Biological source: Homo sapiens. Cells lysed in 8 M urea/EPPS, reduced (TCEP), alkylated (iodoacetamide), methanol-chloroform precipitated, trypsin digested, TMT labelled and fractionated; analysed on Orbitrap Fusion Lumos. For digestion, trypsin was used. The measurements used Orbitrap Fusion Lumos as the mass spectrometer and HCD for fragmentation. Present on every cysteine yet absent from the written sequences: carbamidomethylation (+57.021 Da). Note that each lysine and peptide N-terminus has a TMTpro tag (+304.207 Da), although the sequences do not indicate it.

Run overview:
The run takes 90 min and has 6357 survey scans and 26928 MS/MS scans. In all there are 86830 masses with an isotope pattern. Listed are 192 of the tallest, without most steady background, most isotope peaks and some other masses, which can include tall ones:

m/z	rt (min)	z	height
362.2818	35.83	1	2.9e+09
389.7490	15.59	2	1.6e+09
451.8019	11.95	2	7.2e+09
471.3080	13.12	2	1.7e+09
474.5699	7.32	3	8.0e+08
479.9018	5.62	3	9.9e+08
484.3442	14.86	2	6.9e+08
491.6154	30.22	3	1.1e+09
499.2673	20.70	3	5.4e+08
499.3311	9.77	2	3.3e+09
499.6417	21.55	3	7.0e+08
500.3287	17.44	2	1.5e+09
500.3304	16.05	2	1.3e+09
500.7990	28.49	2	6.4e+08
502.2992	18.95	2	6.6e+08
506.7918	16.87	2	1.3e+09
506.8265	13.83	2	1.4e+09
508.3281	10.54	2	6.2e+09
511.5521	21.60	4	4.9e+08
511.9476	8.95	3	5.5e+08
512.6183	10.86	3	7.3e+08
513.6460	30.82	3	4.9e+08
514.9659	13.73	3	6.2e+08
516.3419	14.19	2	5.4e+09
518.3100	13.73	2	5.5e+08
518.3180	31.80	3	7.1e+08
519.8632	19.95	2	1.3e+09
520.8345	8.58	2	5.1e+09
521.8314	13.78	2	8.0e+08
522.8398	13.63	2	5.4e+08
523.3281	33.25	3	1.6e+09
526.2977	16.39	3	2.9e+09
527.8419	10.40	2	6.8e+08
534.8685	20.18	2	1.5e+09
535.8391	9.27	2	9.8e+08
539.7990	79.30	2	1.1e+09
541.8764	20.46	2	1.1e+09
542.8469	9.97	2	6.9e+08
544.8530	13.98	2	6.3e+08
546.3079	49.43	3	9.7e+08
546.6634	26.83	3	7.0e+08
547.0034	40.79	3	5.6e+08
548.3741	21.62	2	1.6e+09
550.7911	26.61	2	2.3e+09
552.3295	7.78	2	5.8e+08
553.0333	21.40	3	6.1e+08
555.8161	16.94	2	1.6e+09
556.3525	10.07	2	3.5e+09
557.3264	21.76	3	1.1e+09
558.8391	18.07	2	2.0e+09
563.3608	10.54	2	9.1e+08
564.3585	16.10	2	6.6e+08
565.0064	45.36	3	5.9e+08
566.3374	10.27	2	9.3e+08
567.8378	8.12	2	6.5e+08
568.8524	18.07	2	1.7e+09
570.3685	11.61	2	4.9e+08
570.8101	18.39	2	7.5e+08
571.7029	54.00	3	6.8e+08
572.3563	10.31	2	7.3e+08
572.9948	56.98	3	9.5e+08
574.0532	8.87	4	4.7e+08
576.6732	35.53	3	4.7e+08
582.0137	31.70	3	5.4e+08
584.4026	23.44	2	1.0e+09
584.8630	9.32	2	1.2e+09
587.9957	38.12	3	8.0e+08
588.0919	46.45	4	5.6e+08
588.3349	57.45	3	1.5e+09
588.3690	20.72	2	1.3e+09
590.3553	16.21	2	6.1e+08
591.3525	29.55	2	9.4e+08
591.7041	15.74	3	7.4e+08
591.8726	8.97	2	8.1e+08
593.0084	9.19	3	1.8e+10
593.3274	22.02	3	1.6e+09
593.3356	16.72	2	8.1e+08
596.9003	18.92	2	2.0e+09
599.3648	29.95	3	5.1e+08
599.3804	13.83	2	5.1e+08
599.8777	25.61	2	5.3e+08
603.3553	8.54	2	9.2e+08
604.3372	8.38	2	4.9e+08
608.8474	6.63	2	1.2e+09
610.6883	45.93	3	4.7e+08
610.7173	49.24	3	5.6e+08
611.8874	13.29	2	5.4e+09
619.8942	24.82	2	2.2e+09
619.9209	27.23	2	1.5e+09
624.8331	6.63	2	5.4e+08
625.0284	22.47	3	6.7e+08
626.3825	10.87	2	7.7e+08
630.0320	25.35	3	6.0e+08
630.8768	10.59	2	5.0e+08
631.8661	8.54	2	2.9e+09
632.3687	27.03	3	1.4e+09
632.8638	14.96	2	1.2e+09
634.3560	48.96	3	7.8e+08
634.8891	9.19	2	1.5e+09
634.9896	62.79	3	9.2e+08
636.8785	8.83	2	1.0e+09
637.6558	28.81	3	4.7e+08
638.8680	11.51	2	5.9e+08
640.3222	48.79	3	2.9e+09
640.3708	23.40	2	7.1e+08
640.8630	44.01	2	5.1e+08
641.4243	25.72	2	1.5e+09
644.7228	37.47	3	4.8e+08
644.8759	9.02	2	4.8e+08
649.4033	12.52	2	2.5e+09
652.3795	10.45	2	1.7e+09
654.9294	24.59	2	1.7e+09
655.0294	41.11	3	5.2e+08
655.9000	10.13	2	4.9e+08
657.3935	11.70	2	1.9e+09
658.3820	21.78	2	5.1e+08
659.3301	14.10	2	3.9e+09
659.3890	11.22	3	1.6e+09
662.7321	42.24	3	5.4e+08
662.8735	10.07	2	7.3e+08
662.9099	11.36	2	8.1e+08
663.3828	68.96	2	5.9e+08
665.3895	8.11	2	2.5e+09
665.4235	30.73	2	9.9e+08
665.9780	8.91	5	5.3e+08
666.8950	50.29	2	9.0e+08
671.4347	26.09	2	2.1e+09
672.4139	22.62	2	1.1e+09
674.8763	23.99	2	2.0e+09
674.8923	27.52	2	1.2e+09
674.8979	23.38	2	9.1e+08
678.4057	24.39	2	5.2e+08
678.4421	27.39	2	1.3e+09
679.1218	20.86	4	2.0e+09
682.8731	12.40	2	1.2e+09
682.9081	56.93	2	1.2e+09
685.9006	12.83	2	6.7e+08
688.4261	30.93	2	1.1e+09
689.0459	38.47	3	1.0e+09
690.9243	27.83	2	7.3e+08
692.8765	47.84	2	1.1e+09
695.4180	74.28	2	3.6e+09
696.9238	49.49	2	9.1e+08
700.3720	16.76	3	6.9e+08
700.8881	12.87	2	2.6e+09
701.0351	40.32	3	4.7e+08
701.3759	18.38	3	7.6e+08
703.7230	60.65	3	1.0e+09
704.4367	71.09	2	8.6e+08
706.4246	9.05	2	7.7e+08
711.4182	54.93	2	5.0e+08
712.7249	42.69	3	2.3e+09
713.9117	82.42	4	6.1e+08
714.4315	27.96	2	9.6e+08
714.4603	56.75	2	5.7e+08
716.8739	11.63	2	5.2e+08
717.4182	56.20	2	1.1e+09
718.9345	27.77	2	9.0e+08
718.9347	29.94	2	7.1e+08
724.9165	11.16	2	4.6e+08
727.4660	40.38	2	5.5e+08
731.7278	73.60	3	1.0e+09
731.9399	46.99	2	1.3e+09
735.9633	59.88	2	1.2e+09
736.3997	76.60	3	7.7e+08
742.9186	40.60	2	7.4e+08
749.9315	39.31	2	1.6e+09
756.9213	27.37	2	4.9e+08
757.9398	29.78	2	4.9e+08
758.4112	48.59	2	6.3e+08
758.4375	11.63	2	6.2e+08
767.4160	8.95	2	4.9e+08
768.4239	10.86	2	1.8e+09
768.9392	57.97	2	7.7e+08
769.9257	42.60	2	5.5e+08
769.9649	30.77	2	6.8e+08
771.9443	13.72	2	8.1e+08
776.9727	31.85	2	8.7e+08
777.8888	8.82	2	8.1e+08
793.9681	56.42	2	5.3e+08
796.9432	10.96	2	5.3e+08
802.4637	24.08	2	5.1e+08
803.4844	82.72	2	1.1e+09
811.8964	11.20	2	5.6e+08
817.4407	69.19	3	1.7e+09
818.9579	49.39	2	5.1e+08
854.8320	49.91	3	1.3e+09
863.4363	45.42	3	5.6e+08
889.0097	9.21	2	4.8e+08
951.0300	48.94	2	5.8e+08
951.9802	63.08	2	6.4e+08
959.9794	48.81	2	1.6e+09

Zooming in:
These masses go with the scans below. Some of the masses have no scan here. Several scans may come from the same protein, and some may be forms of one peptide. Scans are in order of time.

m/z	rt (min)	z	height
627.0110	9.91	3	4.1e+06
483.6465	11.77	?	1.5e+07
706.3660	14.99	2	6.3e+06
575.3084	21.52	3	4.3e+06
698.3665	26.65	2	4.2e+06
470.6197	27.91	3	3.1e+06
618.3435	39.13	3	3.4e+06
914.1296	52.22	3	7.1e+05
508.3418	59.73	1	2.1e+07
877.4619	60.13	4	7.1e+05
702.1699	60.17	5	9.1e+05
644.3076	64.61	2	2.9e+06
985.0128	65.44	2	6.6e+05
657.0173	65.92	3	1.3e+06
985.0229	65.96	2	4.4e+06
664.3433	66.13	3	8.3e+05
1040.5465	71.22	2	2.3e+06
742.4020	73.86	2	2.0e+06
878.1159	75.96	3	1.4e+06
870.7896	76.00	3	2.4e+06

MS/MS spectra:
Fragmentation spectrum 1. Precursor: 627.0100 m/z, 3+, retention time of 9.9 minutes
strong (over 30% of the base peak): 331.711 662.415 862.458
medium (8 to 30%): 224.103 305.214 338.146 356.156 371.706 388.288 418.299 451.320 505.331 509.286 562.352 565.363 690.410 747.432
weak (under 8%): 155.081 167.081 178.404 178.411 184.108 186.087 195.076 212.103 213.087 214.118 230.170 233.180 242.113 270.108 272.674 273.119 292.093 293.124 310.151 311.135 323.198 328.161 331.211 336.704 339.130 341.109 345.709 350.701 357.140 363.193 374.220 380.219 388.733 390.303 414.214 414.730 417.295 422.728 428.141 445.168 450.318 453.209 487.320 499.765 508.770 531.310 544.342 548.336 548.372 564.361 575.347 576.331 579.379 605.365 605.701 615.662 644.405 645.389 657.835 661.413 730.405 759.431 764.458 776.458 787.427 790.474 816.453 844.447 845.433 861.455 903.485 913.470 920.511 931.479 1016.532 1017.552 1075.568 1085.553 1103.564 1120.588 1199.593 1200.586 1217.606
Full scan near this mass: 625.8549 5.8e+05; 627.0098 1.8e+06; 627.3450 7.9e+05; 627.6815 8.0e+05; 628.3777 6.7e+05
Sequences that fit:
* LSGQGDPGSNPNK 0.99
From: Heterogeneous nuclear ribonucleoprotein L (HNRNPL, P14866)
Marked peaks: {"155.081": "int. PG", "184.108": "int. NP-CO", "186.087": "int. GQ", "212.103": "int. NP", "213.087": "int. DP", "224.103": "int. PGS-H2O", "242.113": "int. PGS", "270.108": "int. GDP", "273.119": "int. SGQ", "305.214": "cleaved tag", "323.198": "y3-NH3++", "331.711": "y3++", "356.156": "int. PGSN", "357.140": "int. DPGS", "380.219": "y4-NH3++", "388.733": "y4++", "390.303": "a1", "418.299": "b1", "451.320": "y1", "453.209": "int. PGSNP", "487.320": "b2-H2O", "505.331": "b2", "509.286": "y7++", "544.342": "b3-H2O", "548.336": "y2-NH3", "562.352": "b3", "565.363": "y2", "644.405": "y3-H2O", "645.389": "y3-NH3", "662.415": "y3", "690.410": "b4", "730.405": "b5-NH3", "747.432": "b5", "759.431": "y4-NH3", "776.458": "y4", "844.447": "b6-H2O", "845.433": "b6-NH3", "862.458": "b6", "903.485": "y6-NH3", "920.511": "y6", "1016.532": "b8", "1075.568": "a9", "1085.553": "b9-H2O", "1103.564": "b9", "1199.593": "b10-H2O", "1200.586": "b10-NH3", "1217.606": "b10"}

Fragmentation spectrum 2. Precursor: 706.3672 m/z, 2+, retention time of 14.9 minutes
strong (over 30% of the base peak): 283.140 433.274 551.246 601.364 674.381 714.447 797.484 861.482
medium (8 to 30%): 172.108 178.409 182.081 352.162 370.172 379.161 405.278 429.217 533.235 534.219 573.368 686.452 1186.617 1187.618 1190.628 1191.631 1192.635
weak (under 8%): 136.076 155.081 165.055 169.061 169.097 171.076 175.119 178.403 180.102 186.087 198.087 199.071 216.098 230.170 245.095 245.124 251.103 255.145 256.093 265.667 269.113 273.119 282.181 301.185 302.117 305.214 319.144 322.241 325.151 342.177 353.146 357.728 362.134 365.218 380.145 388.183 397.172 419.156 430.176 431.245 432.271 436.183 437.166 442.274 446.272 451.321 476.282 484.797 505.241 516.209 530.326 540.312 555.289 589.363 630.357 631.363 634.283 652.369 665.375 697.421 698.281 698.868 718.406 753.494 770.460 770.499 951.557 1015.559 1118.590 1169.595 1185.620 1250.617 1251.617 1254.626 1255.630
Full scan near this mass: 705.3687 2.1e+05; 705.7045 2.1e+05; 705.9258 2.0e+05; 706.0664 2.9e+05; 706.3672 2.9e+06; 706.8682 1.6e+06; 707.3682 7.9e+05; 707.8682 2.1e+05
Sequences that fit:
* QPAIM(ox)PGQSY 0.99
From: Heterogeneous nuclear ribonucleoprotein L (HNRNPL, P14866)
Marked peaks: {"136.076": "Imm-Y", "155.081": "int. PG", "169.097": "int. PA", "182.081": "y1", "186.087": "int. GQ", "198.087": "int. QS-H2O", "216.098": "int. QS", "245.095": "int. M(ox)P", "251.103": "y2-H2O", "269.113": "y2", "273.119": "int. GQS", "282.181": "int. PAI", "283.140": "int. PGQ", "302.117": "int. M(ox)PG", "305.214": "cleaved tag", "370.172": "int. PGQS", "379.161": "y3-H2O", "380.145": "y3-NH3", "397.172": "y3", "405.278": "a1", "429.217": "int. PAIM(ox)", "430.176": "int. M(ox)PGQ", "433.274": "b1", "436.183": "y4-H2O", "437.166": "y4-NH3", "530.326": "b2", "533.235": "y5-H2O", "534.219": "y5-NH3", "551.246": "y5", "573.368": "a3", "601.364": "b3", "634.283": "y6-CH4SO", "686.452": "a4", "697.421": "b4-NH3", "698.281": "y6", "714.447": "b4", "797.484": "b5-CH4SO", "861.482": "b5", "951.557": "b7-CH4SO", "1015.559": "b7"}

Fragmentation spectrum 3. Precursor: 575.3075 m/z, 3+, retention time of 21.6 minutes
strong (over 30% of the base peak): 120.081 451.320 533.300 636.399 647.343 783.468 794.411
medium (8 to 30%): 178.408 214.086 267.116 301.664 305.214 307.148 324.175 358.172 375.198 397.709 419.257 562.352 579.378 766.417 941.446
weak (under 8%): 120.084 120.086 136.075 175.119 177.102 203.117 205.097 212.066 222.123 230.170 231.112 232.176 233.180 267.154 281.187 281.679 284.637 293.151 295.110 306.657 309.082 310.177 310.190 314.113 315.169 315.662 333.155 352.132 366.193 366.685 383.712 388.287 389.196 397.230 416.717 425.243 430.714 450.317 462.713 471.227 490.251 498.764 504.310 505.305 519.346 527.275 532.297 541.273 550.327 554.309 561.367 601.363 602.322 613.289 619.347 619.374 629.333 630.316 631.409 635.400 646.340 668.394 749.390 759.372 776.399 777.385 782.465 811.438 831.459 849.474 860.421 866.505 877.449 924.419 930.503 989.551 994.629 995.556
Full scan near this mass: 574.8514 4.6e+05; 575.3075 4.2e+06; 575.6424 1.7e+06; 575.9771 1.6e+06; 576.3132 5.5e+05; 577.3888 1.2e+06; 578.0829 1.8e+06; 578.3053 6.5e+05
Sequences that fit:
* NNNFM(ox)FGQK 0.99
From: Heterogeneous nuclear ribonucleoprotein L (HNRNPL, P14866)
Marked peaks: {"120.081": "Imm-F", "177.102": "int. FG-CO", "205.097": "int. FG", "267.116": "int. FM(ox)-CO", "281.679": "y2-NH3++", "295.110": "int. FM(ox)", "305.214": "cleaved tag", "310.190": "y3-NH3++", "333.155": "int. FGQ", "352.132": "int. M(ox)FG", "419.257": "b1", "451.320": "y1", "505.305": "a2", "533.300": "b2", "561.367": "y2-H2O", "562.352": "y2-NH3", "579.378": "y2", "619.347": "a3", "619.374": "y3-NH3", "629.333": "b3-H2O", "630.316": "b3-NH3", "636.399": "y3", "647.343": "b3", "766.417": "a4", "776.399": "b4-H2O", "777.385": "b4-NH3", "783.468": "y4", "794.411": "b4", "866.505": "y5-CH4SO", "877.449": "b5-CH4SO", "924.419": "b5-NH3", "930.503": "y5", "941.446": "b5"}

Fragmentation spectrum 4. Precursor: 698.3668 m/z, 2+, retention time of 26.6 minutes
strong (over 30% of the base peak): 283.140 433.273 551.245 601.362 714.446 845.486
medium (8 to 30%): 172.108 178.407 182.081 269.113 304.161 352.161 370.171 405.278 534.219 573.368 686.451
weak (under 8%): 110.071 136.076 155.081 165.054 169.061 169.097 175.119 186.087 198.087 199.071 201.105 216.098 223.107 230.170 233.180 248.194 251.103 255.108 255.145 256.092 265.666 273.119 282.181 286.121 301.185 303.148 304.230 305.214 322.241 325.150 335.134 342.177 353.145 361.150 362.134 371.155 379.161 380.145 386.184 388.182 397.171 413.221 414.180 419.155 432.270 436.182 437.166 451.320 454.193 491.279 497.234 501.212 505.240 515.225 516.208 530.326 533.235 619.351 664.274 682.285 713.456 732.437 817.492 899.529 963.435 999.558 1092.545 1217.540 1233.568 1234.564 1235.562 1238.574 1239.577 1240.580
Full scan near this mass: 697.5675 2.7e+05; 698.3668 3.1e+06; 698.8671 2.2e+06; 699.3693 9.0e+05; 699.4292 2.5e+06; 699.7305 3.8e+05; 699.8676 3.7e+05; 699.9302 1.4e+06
Compared with scan 2, the neutral mass is about 16.00 Da lighter. Recurring here: that scan's b1, b2, b3, b4, y1, y2, y3 and y5. Shifted by that mass: scan 2's b5 to 845.486, b7 to 999.558, y6 to 682.285.
Sequences that fit:
* QPAIMPGQSY 0.99
From: Heterogeneous nuclear ribonucleoprotein L (HNRNPL, P14866)
Marked peaks: {"136.076": "Imm-Y", "155.081": "int. PG", "169.097": "int. PA", "182.081": "y1", "186.087": "int. GQ", "198.087": "int. QS-H2O", "216.098": "int. QS", "251.103": "y2-H2O", "255.108": "int. GQS-H2O", "269.113": "y2", "273.119": "int. GQS", "282.181": "int. PAI", "283.140": "int. PGQ", "286.121": "int. MPG", "305.214": "cleaved tag", "370.171": "int. PGQS", "379.161": "y3-H2O", "380.145": "y3-NH3", "397.171": "y3", "405.278": "a1", "413.221": "int. PAIM", "414.180": "int. MPGQ", "433.273": "b1", "436.182": "y4-H2O", "437.166": "y4-NH3", "454.193": "y4", "530.326": "b2", "533.235": "y5-H2O", "534.219": "y5-NH3", "551.245": "y5", "573.368": "a3", "601.362": "b3", "664.274": "y6-H2O", "682.285": "y6", "686.451": "a4", "714.446": "b4", "817.492": "a5", "845.486": "b5", "999.558": "b7"}

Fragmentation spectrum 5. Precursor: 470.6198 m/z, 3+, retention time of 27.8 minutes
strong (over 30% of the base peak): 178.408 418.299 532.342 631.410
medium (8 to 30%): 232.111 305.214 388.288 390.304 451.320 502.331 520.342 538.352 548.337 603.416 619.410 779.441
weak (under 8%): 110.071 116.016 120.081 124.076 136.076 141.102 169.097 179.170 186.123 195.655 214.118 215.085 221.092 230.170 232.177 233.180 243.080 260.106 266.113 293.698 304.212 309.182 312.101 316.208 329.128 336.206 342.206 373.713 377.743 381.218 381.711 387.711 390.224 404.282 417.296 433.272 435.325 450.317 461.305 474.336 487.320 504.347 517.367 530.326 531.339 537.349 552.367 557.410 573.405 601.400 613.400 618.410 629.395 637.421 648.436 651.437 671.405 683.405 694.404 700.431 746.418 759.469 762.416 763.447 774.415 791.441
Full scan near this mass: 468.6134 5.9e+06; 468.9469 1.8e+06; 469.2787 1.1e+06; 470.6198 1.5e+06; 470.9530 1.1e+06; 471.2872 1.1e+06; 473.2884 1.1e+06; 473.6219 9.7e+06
Sequences that fit:
* LNVCVS(-h2o)K 0.90
From: Heterogeneous nuclear ribonucleoprotein L (HNRNPL, P14866) (or a close relative)
Marked peaks: {"141.102": "int. VS(-h2o)-CO", "169.097": "int. VS(-h2o)", "186.123": "int. NV-CO", "214.118": "int. NV", "232.111": "int. VC-CO", "260.106": "int. VC", "305.214": "cleaved tag", "329.128": "int. CVS(-h2o)", "381.218": "y4-H2O++", "381.711": "y4-NH3++", "390.224": "y4++", "390.304": "a1", "418.299": "b1", "451.320": "y1", "502.331": "y2-H2O", "504.347": "a2", "520.342": "y2", "532.342": "b2", "601.400": "y3-H2O", "603.416": "a3", "613.400": "b3-H2O", "619.410": "y3", "631.410": "b3", "762.416": "y4-NH3", "763.447": "a4", "774.415": "b4-NH3", "779.441": "y4", "791.441": "b4"}

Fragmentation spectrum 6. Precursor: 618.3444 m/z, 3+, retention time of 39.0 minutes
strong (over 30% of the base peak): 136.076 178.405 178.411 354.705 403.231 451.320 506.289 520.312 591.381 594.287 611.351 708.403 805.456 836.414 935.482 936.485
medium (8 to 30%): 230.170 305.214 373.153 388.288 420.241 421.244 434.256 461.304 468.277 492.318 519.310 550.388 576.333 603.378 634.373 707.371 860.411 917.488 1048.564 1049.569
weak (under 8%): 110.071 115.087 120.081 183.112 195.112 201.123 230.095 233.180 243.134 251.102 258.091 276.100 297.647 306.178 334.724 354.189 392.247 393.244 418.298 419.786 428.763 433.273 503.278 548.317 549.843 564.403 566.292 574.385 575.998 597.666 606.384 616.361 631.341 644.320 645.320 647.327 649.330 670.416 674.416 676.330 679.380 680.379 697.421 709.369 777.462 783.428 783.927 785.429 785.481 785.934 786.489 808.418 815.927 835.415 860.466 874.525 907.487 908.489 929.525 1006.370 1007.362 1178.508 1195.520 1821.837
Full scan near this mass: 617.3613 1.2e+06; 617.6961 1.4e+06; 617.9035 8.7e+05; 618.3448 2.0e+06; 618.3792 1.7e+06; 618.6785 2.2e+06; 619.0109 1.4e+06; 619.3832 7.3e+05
Sequences that fit:
* ECLEVIPPCK 0.99
From: Guanine nucleotide exchange factor VAV2 (VAV2, P52735)
Marked peaks: {"305.214": "cleaved tag", "306.178": "y2++", "354.705": "y3++", "403.231": "y4++", "434.256": "b1", "451.320": "y1", "566.292": "a2", "594.287": "b2", "611.351": "y2", "679.380": "a3", "707.371": "b3", "708.403": "y3", "805.456": "y4", "808.418": "a4", "836.414": "b4", "907.487": "a5", "908.489": "a5 isotope", "935.482": "b5", "936.485": "b5 isotope", "1048.564": "b6"}

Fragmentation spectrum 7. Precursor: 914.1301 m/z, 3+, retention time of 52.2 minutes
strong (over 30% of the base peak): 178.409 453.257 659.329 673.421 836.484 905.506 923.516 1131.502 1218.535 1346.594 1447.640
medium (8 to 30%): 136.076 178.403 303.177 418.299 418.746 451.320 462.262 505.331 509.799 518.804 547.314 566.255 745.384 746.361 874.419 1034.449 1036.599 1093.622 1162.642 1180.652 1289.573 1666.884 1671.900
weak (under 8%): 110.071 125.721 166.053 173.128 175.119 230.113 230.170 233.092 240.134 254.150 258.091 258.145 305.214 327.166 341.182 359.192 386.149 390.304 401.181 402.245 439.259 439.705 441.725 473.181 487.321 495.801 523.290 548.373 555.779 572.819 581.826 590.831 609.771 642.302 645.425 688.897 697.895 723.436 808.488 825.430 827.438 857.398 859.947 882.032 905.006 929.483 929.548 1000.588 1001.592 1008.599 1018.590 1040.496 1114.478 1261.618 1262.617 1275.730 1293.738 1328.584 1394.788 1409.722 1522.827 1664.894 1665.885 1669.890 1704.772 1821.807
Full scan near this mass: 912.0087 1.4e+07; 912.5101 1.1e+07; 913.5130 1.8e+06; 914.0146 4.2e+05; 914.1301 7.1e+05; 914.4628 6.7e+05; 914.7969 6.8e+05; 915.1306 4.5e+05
Sequences that fit:
* LSPAYSLGSLTGASPCQSPCVQR 0.99
From: Pleckstrin homology-like domain family B member 1 (PHLDB1, Q86UU1)
Marked peaks: {"136.076": "Imm-Y", "175.119": "y1", "230.113": "int. TGA", "240.134": "int. SLG-H2O", "258.091": "int. PC", "258.145": "int. SLG", "303.177": "y2", "305.214": "cleaved tag", "359.192": "int. GSLT", "386.149": "int. PCQ", "390.304": "a1", "402.245": "y3", "418.299": "b1", "473.181": "int. SPCQ", "487.321": "b2-H2O", "505.331": "b2", "566.255": "y9++", "609.771": "y10++", "642.302": "y5-NH3", "645.425": "a4", "659.329": "y5", "673.421": "b4", "746.361": "y6", "808.488": "a5", "836.484": "b5", "857.398": "y7-NH3", "874.419": "y7", "905.506": "b6-H2O", "923.516": "b6", "1008.599": "a7", "1018.590": "b7-H2O", "1034.449": "y8", "1036.599": "b7", "1093.622": "b8", "1114.478": "y9-NH3", "1131.502": "y9", "1162.642": "b9-H2O", "1180.652": "b9", "1218.535": "y10", "1275.730": "b10-H2O", "1289.573": "y11", "1293.738": "b10", "1328.584": "y12-H2O", "1346.594": "y12", "1394.788": "b11", "1447.640": "y13", "1704.772": "y16"}

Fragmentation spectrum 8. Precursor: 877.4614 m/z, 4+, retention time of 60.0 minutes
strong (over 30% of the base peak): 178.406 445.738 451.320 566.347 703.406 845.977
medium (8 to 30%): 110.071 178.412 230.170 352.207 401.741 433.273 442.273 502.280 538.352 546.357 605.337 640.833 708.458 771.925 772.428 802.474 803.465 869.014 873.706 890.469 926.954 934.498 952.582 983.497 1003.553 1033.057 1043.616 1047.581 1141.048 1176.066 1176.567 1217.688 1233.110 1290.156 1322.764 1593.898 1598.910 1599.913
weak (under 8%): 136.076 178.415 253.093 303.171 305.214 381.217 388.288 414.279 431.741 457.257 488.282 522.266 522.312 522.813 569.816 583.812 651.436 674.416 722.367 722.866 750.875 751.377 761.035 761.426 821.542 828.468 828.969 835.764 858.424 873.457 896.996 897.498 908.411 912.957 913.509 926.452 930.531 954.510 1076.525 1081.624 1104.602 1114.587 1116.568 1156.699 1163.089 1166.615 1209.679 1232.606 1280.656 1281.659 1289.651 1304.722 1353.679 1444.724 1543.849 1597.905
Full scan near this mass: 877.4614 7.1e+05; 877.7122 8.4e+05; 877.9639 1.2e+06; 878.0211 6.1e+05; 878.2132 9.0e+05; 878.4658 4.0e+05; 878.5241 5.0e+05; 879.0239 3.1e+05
Sequences that fit:
* HYVGELYNYGVDHLGEEAILQVHDK 0.99
From: Rab3 GTPase-activating protein non-catalytic subunit (RAB3GAP2, Q9H2M9)
Marked peaks: {"110.071": "Imm-H", "136.076": "Imm-Y", "253.093": "int. DH", "303.171": "b2++", "305.214": "cleaved tag", "352.207": "y3++", "381.217": "b4++", "401.741": "y4++", "414.279": "a1", "442.273": "b1", "445.738": "b5++", "451.320": "y1", "457.257": "y5-NH3++", "502.280": "b6++", "522.312": "y6++", "566.347": "y2", "583.812": "b7++", "605.337": "b2", "640.833": "b8++", "703.406": "y3", "722.367": "b9++", "722.866": "b9++ isotope", "750.875": "b10++", "751.377": "b10++ isotope", "761.426": "b4", "771.925": "y11++", "772.428": "y11++ isotope", "802.474": "y4", "828.468": "y12++", "828.969": "y12++ isotope", "890.469": "b5", "896.996": "y13++", "897.498": "y13++ isotope", "913.509": "y5-NH3", "926.452": "b13++", "926.954": "b13++ isotope", "930.531": "y5", "954.510": "y14++", "1003.553": "b6", "1043.616": "y6", "1156.699": "y7", "1166.615": "b7", "1176.066": "b18++", "1232.606": "b19++", "1280.656": "b8"}

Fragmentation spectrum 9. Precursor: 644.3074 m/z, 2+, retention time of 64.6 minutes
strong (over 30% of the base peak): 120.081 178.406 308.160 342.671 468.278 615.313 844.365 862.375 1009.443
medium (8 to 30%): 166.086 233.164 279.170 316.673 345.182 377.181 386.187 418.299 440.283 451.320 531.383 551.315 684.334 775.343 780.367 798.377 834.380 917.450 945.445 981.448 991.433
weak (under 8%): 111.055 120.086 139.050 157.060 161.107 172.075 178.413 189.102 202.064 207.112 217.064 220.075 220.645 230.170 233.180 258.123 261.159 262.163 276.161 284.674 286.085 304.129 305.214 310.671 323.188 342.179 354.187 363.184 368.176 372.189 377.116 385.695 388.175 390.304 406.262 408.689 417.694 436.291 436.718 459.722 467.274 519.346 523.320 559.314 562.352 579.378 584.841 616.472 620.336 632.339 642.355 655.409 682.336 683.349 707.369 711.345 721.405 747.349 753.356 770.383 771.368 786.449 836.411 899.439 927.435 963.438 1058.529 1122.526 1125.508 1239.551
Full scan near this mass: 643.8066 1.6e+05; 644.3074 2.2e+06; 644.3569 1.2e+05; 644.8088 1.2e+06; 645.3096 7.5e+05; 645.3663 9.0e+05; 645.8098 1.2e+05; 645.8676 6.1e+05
Sequences that fit:
* YM(ox)CSFLF 0.99
From: Histone-lysine N-methyltransferase EZH2 (EZH2, Q15910)
Marked peaks: {"120.081": "Imm-F", "166.086": "y1", "261.159": "y2-H2O", "279.170": "y2", "305.214": "cleaved tag", "440.283": "a1", "468.278": "b1", "551.315": "b2-CH4SO", "615.313": "b2", "711.345": "b3-CH4SO", "747.349": "a3", "775.343": "b3", "798.377": "b4-CH4SO", "834.380": "a4", "844.365": "b4-H2O", "862.375": "b4", "945.445": "b5-CH4SO", "981.448": "a5", "991.433": "b5-H2O", "1009.443": "b5", "1058.529": "b6-CH4SO", "1122.526": "b6"}

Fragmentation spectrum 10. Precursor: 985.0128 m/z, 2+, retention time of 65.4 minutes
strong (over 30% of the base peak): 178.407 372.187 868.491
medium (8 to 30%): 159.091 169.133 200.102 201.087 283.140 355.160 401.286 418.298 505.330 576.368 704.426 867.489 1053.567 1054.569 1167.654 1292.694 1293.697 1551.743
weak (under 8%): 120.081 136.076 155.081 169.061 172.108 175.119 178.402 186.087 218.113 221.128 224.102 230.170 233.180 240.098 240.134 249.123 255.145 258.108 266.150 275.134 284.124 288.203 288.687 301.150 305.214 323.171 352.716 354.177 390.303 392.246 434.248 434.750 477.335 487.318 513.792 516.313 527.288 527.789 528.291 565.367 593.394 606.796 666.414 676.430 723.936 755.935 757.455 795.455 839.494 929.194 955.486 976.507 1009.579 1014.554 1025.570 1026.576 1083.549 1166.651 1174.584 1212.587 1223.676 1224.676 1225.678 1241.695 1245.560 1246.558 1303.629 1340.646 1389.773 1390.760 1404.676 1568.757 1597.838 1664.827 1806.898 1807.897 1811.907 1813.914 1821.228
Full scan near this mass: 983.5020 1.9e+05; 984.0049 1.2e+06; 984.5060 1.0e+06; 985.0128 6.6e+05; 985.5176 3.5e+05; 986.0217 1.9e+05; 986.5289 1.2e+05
Sequences that fit:
* LFTECQEQLDILR 0.90
From: Protein HIRA (HIRA, P54198)
Marked peaks: {"120.081": "Imm-F", "175.119": "y1", "288.203": "y2", "305.214": "cleaved tag", "390.303": "a1", "401.286": "y3", "418.298": "b1", "434.750": "y7-H2O++", "516.313": "y4", "565.367": "b2", "666.414": "b3", "757.455": "y6", "795.455": "b4", "868.491": "y7-H2O", "955.486": "b5", "976.507": "precursor-NH3++", "1014.554": "y8", "1083.549": "b6", "1174.584": "y9", "1212.587": "b7", "1303.629": "y10", "1340.646": "b8", "1404.676": "y11", "1551.743": "y12", "1568.757": "b10", "1664.827": "b11-NH3"}

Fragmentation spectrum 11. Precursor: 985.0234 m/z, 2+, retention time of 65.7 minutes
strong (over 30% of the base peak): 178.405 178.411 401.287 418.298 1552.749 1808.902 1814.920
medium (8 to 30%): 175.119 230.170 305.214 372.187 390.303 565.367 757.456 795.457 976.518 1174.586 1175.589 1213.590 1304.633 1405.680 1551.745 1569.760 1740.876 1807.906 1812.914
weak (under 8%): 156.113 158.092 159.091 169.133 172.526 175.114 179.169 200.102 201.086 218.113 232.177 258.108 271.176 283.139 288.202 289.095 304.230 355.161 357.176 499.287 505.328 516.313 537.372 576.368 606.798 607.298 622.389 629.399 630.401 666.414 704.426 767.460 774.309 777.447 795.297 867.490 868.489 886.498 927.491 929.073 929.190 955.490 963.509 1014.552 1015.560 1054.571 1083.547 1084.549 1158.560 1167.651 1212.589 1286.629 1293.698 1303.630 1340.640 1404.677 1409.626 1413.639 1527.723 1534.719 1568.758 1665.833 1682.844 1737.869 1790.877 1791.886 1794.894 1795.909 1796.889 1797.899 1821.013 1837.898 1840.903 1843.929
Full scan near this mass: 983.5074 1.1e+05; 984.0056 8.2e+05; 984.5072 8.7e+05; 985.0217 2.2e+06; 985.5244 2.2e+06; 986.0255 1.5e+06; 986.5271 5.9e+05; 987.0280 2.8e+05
The same precursor as scan 10 and at about the same time. Shared peaks include scan 10's y3, y4, y6, y8, y9, y10, y11 and y12.
Sequences that fit:
* LFTECQEQLDILR 0.99
From: Protein HIRA (HIRA, P54198)
Marked peaks: {"158.092": "y1-NH3", "175.119": "y1", "271.176": "y2-NH3", "288.202": "y2", "305.214": "cleaved tag", "357.176": "int. QLD", "390.303": "a1", "401.287": "y3", "418.298": "b1", "499.287": "y4-NH3", "516.313": "y4", "537.372": "a2", "565.367": "b2", "629.399": "y5", "666.414": "b3", "757.456": "y6", "767.460": "a4", "777.447": "b4-H2O", "795.457": "b4", "868.489": "y7-H2O", "886.498": "y7", "927.491": "a5", "955.490": "b5", "1014.552": "y8", "1015.560": "y8 isotope", "1083.547": "b6", "1084.549": "b6 isotope", "1174.586": "y9", "1175.589": "y9 isotope", "1212.589": "b7", "1213.590": "b7 isotope", "1303.630": "y10", "1340.640": "b8", "1404.677": "y11", "1534.719": "y12-NH3", "1551.745": "y12", "1568.758": "b10"}

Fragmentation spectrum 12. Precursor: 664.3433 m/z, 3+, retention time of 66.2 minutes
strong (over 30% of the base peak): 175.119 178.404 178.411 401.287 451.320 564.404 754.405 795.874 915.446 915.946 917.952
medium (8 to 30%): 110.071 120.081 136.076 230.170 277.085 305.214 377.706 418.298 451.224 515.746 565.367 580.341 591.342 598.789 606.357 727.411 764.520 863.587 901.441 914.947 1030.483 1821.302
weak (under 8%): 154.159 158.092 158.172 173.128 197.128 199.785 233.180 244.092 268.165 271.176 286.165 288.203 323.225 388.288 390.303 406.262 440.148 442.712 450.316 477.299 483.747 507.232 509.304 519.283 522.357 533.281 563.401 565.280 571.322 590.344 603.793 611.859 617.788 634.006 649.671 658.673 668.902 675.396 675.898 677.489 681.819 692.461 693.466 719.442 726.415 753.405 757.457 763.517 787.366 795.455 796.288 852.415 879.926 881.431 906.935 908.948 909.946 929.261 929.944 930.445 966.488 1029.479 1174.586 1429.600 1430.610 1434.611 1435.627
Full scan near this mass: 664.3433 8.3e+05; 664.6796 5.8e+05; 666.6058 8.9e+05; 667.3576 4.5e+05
Sequences that fit:
* LFTECQEQLDILR with a sodium ion in place of a proton (+21.982 Da); the site is not settled 0.40
From: Protein HIRA (HIRA, P54198), if the peptide is right
Marked peaks: {"120.081": "Imm-F", "158.092": "y1-NH3", "175.119": "y1", "271.176": "y2-NH3", "288.203": "y2", "305.214": "cleaved tag", "390.303": "a1", "401.287": "y3", "418.298": "b1", "565.367": "b2", "598.789": "y9++", "658.673": "precursor-NH3+++", "757.457": "y6", "787.366": "y12++", "795.455": "b4"}

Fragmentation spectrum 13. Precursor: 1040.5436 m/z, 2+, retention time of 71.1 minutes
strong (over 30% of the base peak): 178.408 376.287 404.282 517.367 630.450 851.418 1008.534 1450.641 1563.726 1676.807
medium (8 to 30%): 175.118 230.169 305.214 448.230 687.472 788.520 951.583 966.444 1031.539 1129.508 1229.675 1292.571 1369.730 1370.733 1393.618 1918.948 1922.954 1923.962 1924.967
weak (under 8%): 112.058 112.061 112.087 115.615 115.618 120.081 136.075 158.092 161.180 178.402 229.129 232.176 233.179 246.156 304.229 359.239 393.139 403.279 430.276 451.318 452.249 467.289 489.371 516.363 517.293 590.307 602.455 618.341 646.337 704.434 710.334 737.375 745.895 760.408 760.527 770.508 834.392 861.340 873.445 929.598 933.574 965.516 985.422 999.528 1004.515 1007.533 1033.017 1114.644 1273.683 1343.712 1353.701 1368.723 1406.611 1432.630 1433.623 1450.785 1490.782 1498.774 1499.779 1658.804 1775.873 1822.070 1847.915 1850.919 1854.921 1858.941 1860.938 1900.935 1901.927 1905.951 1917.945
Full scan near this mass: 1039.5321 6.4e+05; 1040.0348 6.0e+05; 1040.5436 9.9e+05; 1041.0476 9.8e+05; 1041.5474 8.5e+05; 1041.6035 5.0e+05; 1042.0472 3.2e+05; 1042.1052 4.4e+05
Sequences that fit:
* VLIGTYYDNFCAIAR 0.99
From: Histone-lysine N-methyltransferase EZH2 (EZH2, Q15910)
Marked peaks: {"112.087": "Imm-R-NH3", "120.081": "Imm-F", "136.075": "Imm-Y", "158.092": "y1-NH3", "175.118": "y1", "229.129": "y2-NH3", "246.156": "y2", "305.214": "cleaved tag", "359.239": "y3", "376.287": "a1", "393.139": "int. YDN", "404.282": "b1", "430.276": "y4", "489.371": "a2", "517.367": "b2", "590.307": "y5", "602.455": "a3", "630.450": "b3", "687.472": "b4", "737.375": "y6", "760.527": "a5", "770.508": "b5-H2O", "788.520": "b5", "834.392": "y7-NH3", "851.418": "y7", "933.574": "b6-H2O", "951.583": "b6", "966.444": "y8", "1031.539": "precursor-H2O++", "1114.644": "b7", "1129.508": "y9", "1229.675": "b8", "1292.571": "y10", "1343.712": "b9", "1393.618": "y11", "1432.630": "y12-H2O", "1433.623": "y12-NH3", "1450.641": "y12", "1490.782": "b10", "1563.726": "y13", "1658.804": "y14-H2O", "1676.807": "y14"}
Likely also present: M(ox)EEPPAVSLLQDWSR (2+), giving y3 448.230, b3 710.334, y8 1004.515, y12 1368.723

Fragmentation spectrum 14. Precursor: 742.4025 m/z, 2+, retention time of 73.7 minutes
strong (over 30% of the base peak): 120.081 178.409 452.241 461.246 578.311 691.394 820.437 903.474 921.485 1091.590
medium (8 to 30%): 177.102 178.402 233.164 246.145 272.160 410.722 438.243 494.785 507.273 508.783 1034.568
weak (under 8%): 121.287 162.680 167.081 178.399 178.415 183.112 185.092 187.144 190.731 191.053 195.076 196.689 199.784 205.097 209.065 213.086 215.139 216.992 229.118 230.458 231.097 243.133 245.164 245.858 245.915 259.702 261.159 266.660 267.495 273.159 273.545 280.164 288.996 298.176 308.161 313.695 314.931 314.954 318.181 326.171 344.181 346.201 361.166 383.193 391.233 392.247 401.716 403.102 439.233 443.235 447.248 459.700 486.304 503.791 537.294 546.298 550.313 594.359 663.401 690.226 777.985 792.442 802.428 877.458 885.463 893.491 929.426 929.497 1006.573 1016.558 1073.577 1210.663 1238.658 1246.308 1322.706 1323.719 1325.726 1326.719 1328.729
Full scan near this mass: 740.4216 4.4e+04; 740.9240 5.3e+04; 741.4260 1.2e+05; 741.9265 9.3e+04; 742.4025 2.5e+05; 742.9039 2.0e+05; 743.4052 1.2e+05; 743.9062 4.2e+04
Sequences that fit:
* SDALETLGFLN 0.99
From: Heterogeneous nuclear ribonucleoprotein L (HNRNPL, P14866)
Marked peaks: {"120.081": "Imm-F", "177.102": "int. GF-CO", "187.144": "int. TL-CO", "205.097": "int. GF", "213.086": "int. ET-H2O", "215.139": "int. TL", "229.118": "y2-NH3", "231.097": "int. ET", "233.164": "int. FL-CO", "243.133": "int. LE", "246.145": "y2", "261.159": "int. FL", "272.160": "int. TLG", "318.181": "int. LGF", "326.171": "int. LET-H2O", "344.181": "int. LET", "392.247": "b1", "507.273": "b2", "550.313": "a3", "578.311": "b3", "663.401": "a4", "691.394": "b4", "792.442": "a5", "802.428": "b5-H2O", "820.437": "b5", "893.491": "a6", "903.474": "b6-H2O", "921.485": "b6", "1006.573": "a7", "1016.558": "b7-H2O", "1034.568": "b7", "1073.577": "b8-H2O", "1091.590": "b8", "1210.663": "a9", "1238.658": "b9"}

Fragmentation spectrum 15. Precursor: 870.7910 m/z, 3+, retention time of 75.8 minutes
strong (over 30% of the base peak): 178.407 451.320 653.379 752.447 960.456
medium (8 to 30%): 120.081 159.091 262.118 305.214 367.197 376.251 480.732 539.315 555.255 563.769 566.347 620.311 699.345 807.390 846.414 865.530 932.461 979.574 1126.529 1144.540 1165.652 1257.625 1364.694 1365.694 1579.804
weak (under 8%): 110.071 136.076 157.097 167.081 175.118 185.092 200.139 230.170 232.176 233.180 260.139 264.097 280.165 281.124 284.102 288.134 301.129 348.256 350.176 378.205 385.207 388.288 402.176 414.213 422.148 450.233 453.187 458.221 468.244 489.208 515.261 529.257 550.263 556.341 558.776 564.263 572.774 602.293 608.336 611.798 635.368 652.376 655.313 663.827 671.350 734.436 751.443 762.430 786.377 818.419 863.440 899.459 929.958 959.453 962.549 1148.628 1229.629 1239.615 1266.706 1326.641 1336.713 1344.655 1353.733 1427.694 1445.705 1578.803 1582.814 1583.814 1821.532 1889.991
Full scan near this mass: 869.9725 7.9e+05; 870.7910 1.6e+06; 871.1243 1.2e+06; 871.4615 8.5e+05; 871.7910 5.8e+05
Sequences that fit:
* AYCFNPSLSTWNLVSDK 0.99
From: Protein HIRA (HIRA, P54198)
Marked peaks: {"120.081": "Imm-F", "136.076": "Imm-Y", "157.097": "int. PS-CO", "159.091": "Imm-W", "167.081": "int. PS-H2O", "185.092": "int. PS", "260.139": "int. TW-CO", "262.118": "int. FN", "288.134": "int. TW", "301.129": "int. WN", "305.214": "cleaved tag", "348.256": "a1", "376.251": "b1", "385.207": "int. PSLS", "402.176": "int. TWN", "414.213": "int. WNL", "422.148": "int. CFN", "451.320": "y1", "489.208": "int. STWN", "515.261": "int. TWNL", "539.315": "b2", "566.347": "y2", "635.368": "y3-H2O", "653.379": "y3", "671.350": "a3", "699.345": "b3", "734.436": "y4-H2O", "752.447": "y4", "818.419": "a4", "846.414": "b4", "865.530": "y5", "932.461": "a5", "960.456": "b5", "962.549": "y6-NH3", "979.574": "y6", "1126.529": "b7-H2O", "1144.540": "b7", "1148.628": "y7-NH3", "1165.652": "y7", "1229.629": "a8", "1239.615": "b8-H2O", "1257.625": "b8", "1266.706": "y8", "1326.641": "b9-H2O", "1336.713": "y9-NH3", "1344.655": "b9", "1353.733": "y9", "1427.694": "b10-H2O", "1445.705": "b10"}

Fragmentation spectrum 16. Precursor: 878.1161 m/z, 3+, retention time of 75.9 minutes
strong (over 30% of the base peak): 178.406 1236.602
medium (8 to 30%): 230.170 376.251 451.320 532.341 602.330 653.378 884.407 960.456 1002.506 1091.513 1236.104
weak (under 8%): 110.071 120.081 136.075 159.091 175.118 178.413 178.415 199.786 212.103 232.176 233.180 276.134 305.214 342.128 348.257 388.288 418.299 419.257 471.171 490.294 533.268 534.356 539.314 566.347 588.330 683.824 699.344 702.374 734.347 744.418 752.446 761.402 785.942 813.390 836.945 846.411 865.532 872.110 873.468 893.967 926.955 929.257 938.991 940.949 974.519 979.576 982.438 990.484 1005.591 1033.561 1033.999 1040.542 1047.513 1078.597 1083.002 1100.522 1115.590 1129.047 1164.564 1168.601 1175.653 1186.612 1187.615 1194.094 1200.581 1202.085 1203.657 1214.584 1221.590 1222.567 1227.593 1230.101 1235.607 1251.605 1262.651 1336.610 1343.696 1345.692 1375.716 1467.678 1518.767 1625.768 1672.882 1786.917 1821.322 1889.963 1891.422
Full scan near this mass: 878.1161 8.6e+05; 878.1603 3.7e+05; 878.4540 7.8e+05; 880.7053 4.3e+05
Sequences that fit: no reliable match

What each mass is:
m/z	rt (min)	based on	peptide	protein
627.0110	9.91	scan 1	LSGQGDPGSNPNK	HNRNPL
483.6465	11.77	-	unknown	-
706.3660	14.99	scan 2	QPAIM(ox)PGQSY	HNRNPL
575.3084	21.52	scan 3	NNNFM(ox)FGQK	HNRNPL
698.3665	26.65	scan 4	QPAIMPGQSY	HNRNPL
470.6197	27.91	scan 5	LNVCVS(-h2o)K	HNRNPL (or a close relative)
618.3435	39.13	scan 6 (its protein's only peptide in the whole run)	ECLEVIPPCK	VAV2 (rests on one peptide)
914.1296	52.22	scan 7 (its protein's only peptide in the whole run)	LSPAYSLGSLTGASPCQSPCVQR	PHLDB1 (rests on one peptide)
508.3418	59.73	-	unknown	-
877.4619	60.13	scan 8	HYVGELYNYGVDHLGEEAILQVHDK	RAB3GAP2
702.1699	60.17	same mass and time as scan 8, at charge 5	HYVGELYNYGVDHLGEEAILQVHDK	RAB3GAP2
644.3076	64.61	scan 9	YM(ox)CSFLF	EZH2
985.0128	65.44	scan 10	LFTECQEQLDILR	HIRA
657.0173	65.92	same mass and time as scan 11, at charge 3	LFTECQEQLDILR	HIRA
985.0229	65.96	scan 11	LFTECQEQLDILR	HIRA
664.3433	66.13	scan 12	LFTECQEQLDILR plus a sodium ion in place of a proton (+21.982 Da), site not determined (only a guess)	HIRA, if the peptide is right
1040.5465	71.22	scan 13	VLIGTYYDNFCAIAR	EZH2
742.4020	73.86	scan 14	SDALETLGFLN	HNRNPL
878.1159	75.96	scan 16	unknown	-
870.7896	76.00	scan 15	AYCFNPSLSTWNLVSDK	HIRA

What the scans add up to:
- Scans 1, 2, 3, 4, 5 and 14: 5 peptides of Heterogeneous nuclear ribonucleoprotein L (HNRNPL, P14866). These scans cover residues 290-302, 440-465 and 553-563 of its 589 residues. 1 of the peptides could also come from a close relative.
- Scans 9 and 13: 2 peptides of Histone-lysine N-methyltransferase EZH2 (EZH2, Q15910). These scans cover residues 442-456 and 661-667 of its 746 residues.
- Scans 10, 11 and 15: 2 peptides of Protein HIRA (HIRA, P54198). These scans cover residues 844-860 and 1003-1015 of its 1017 residues. Scan 12 may belong here too.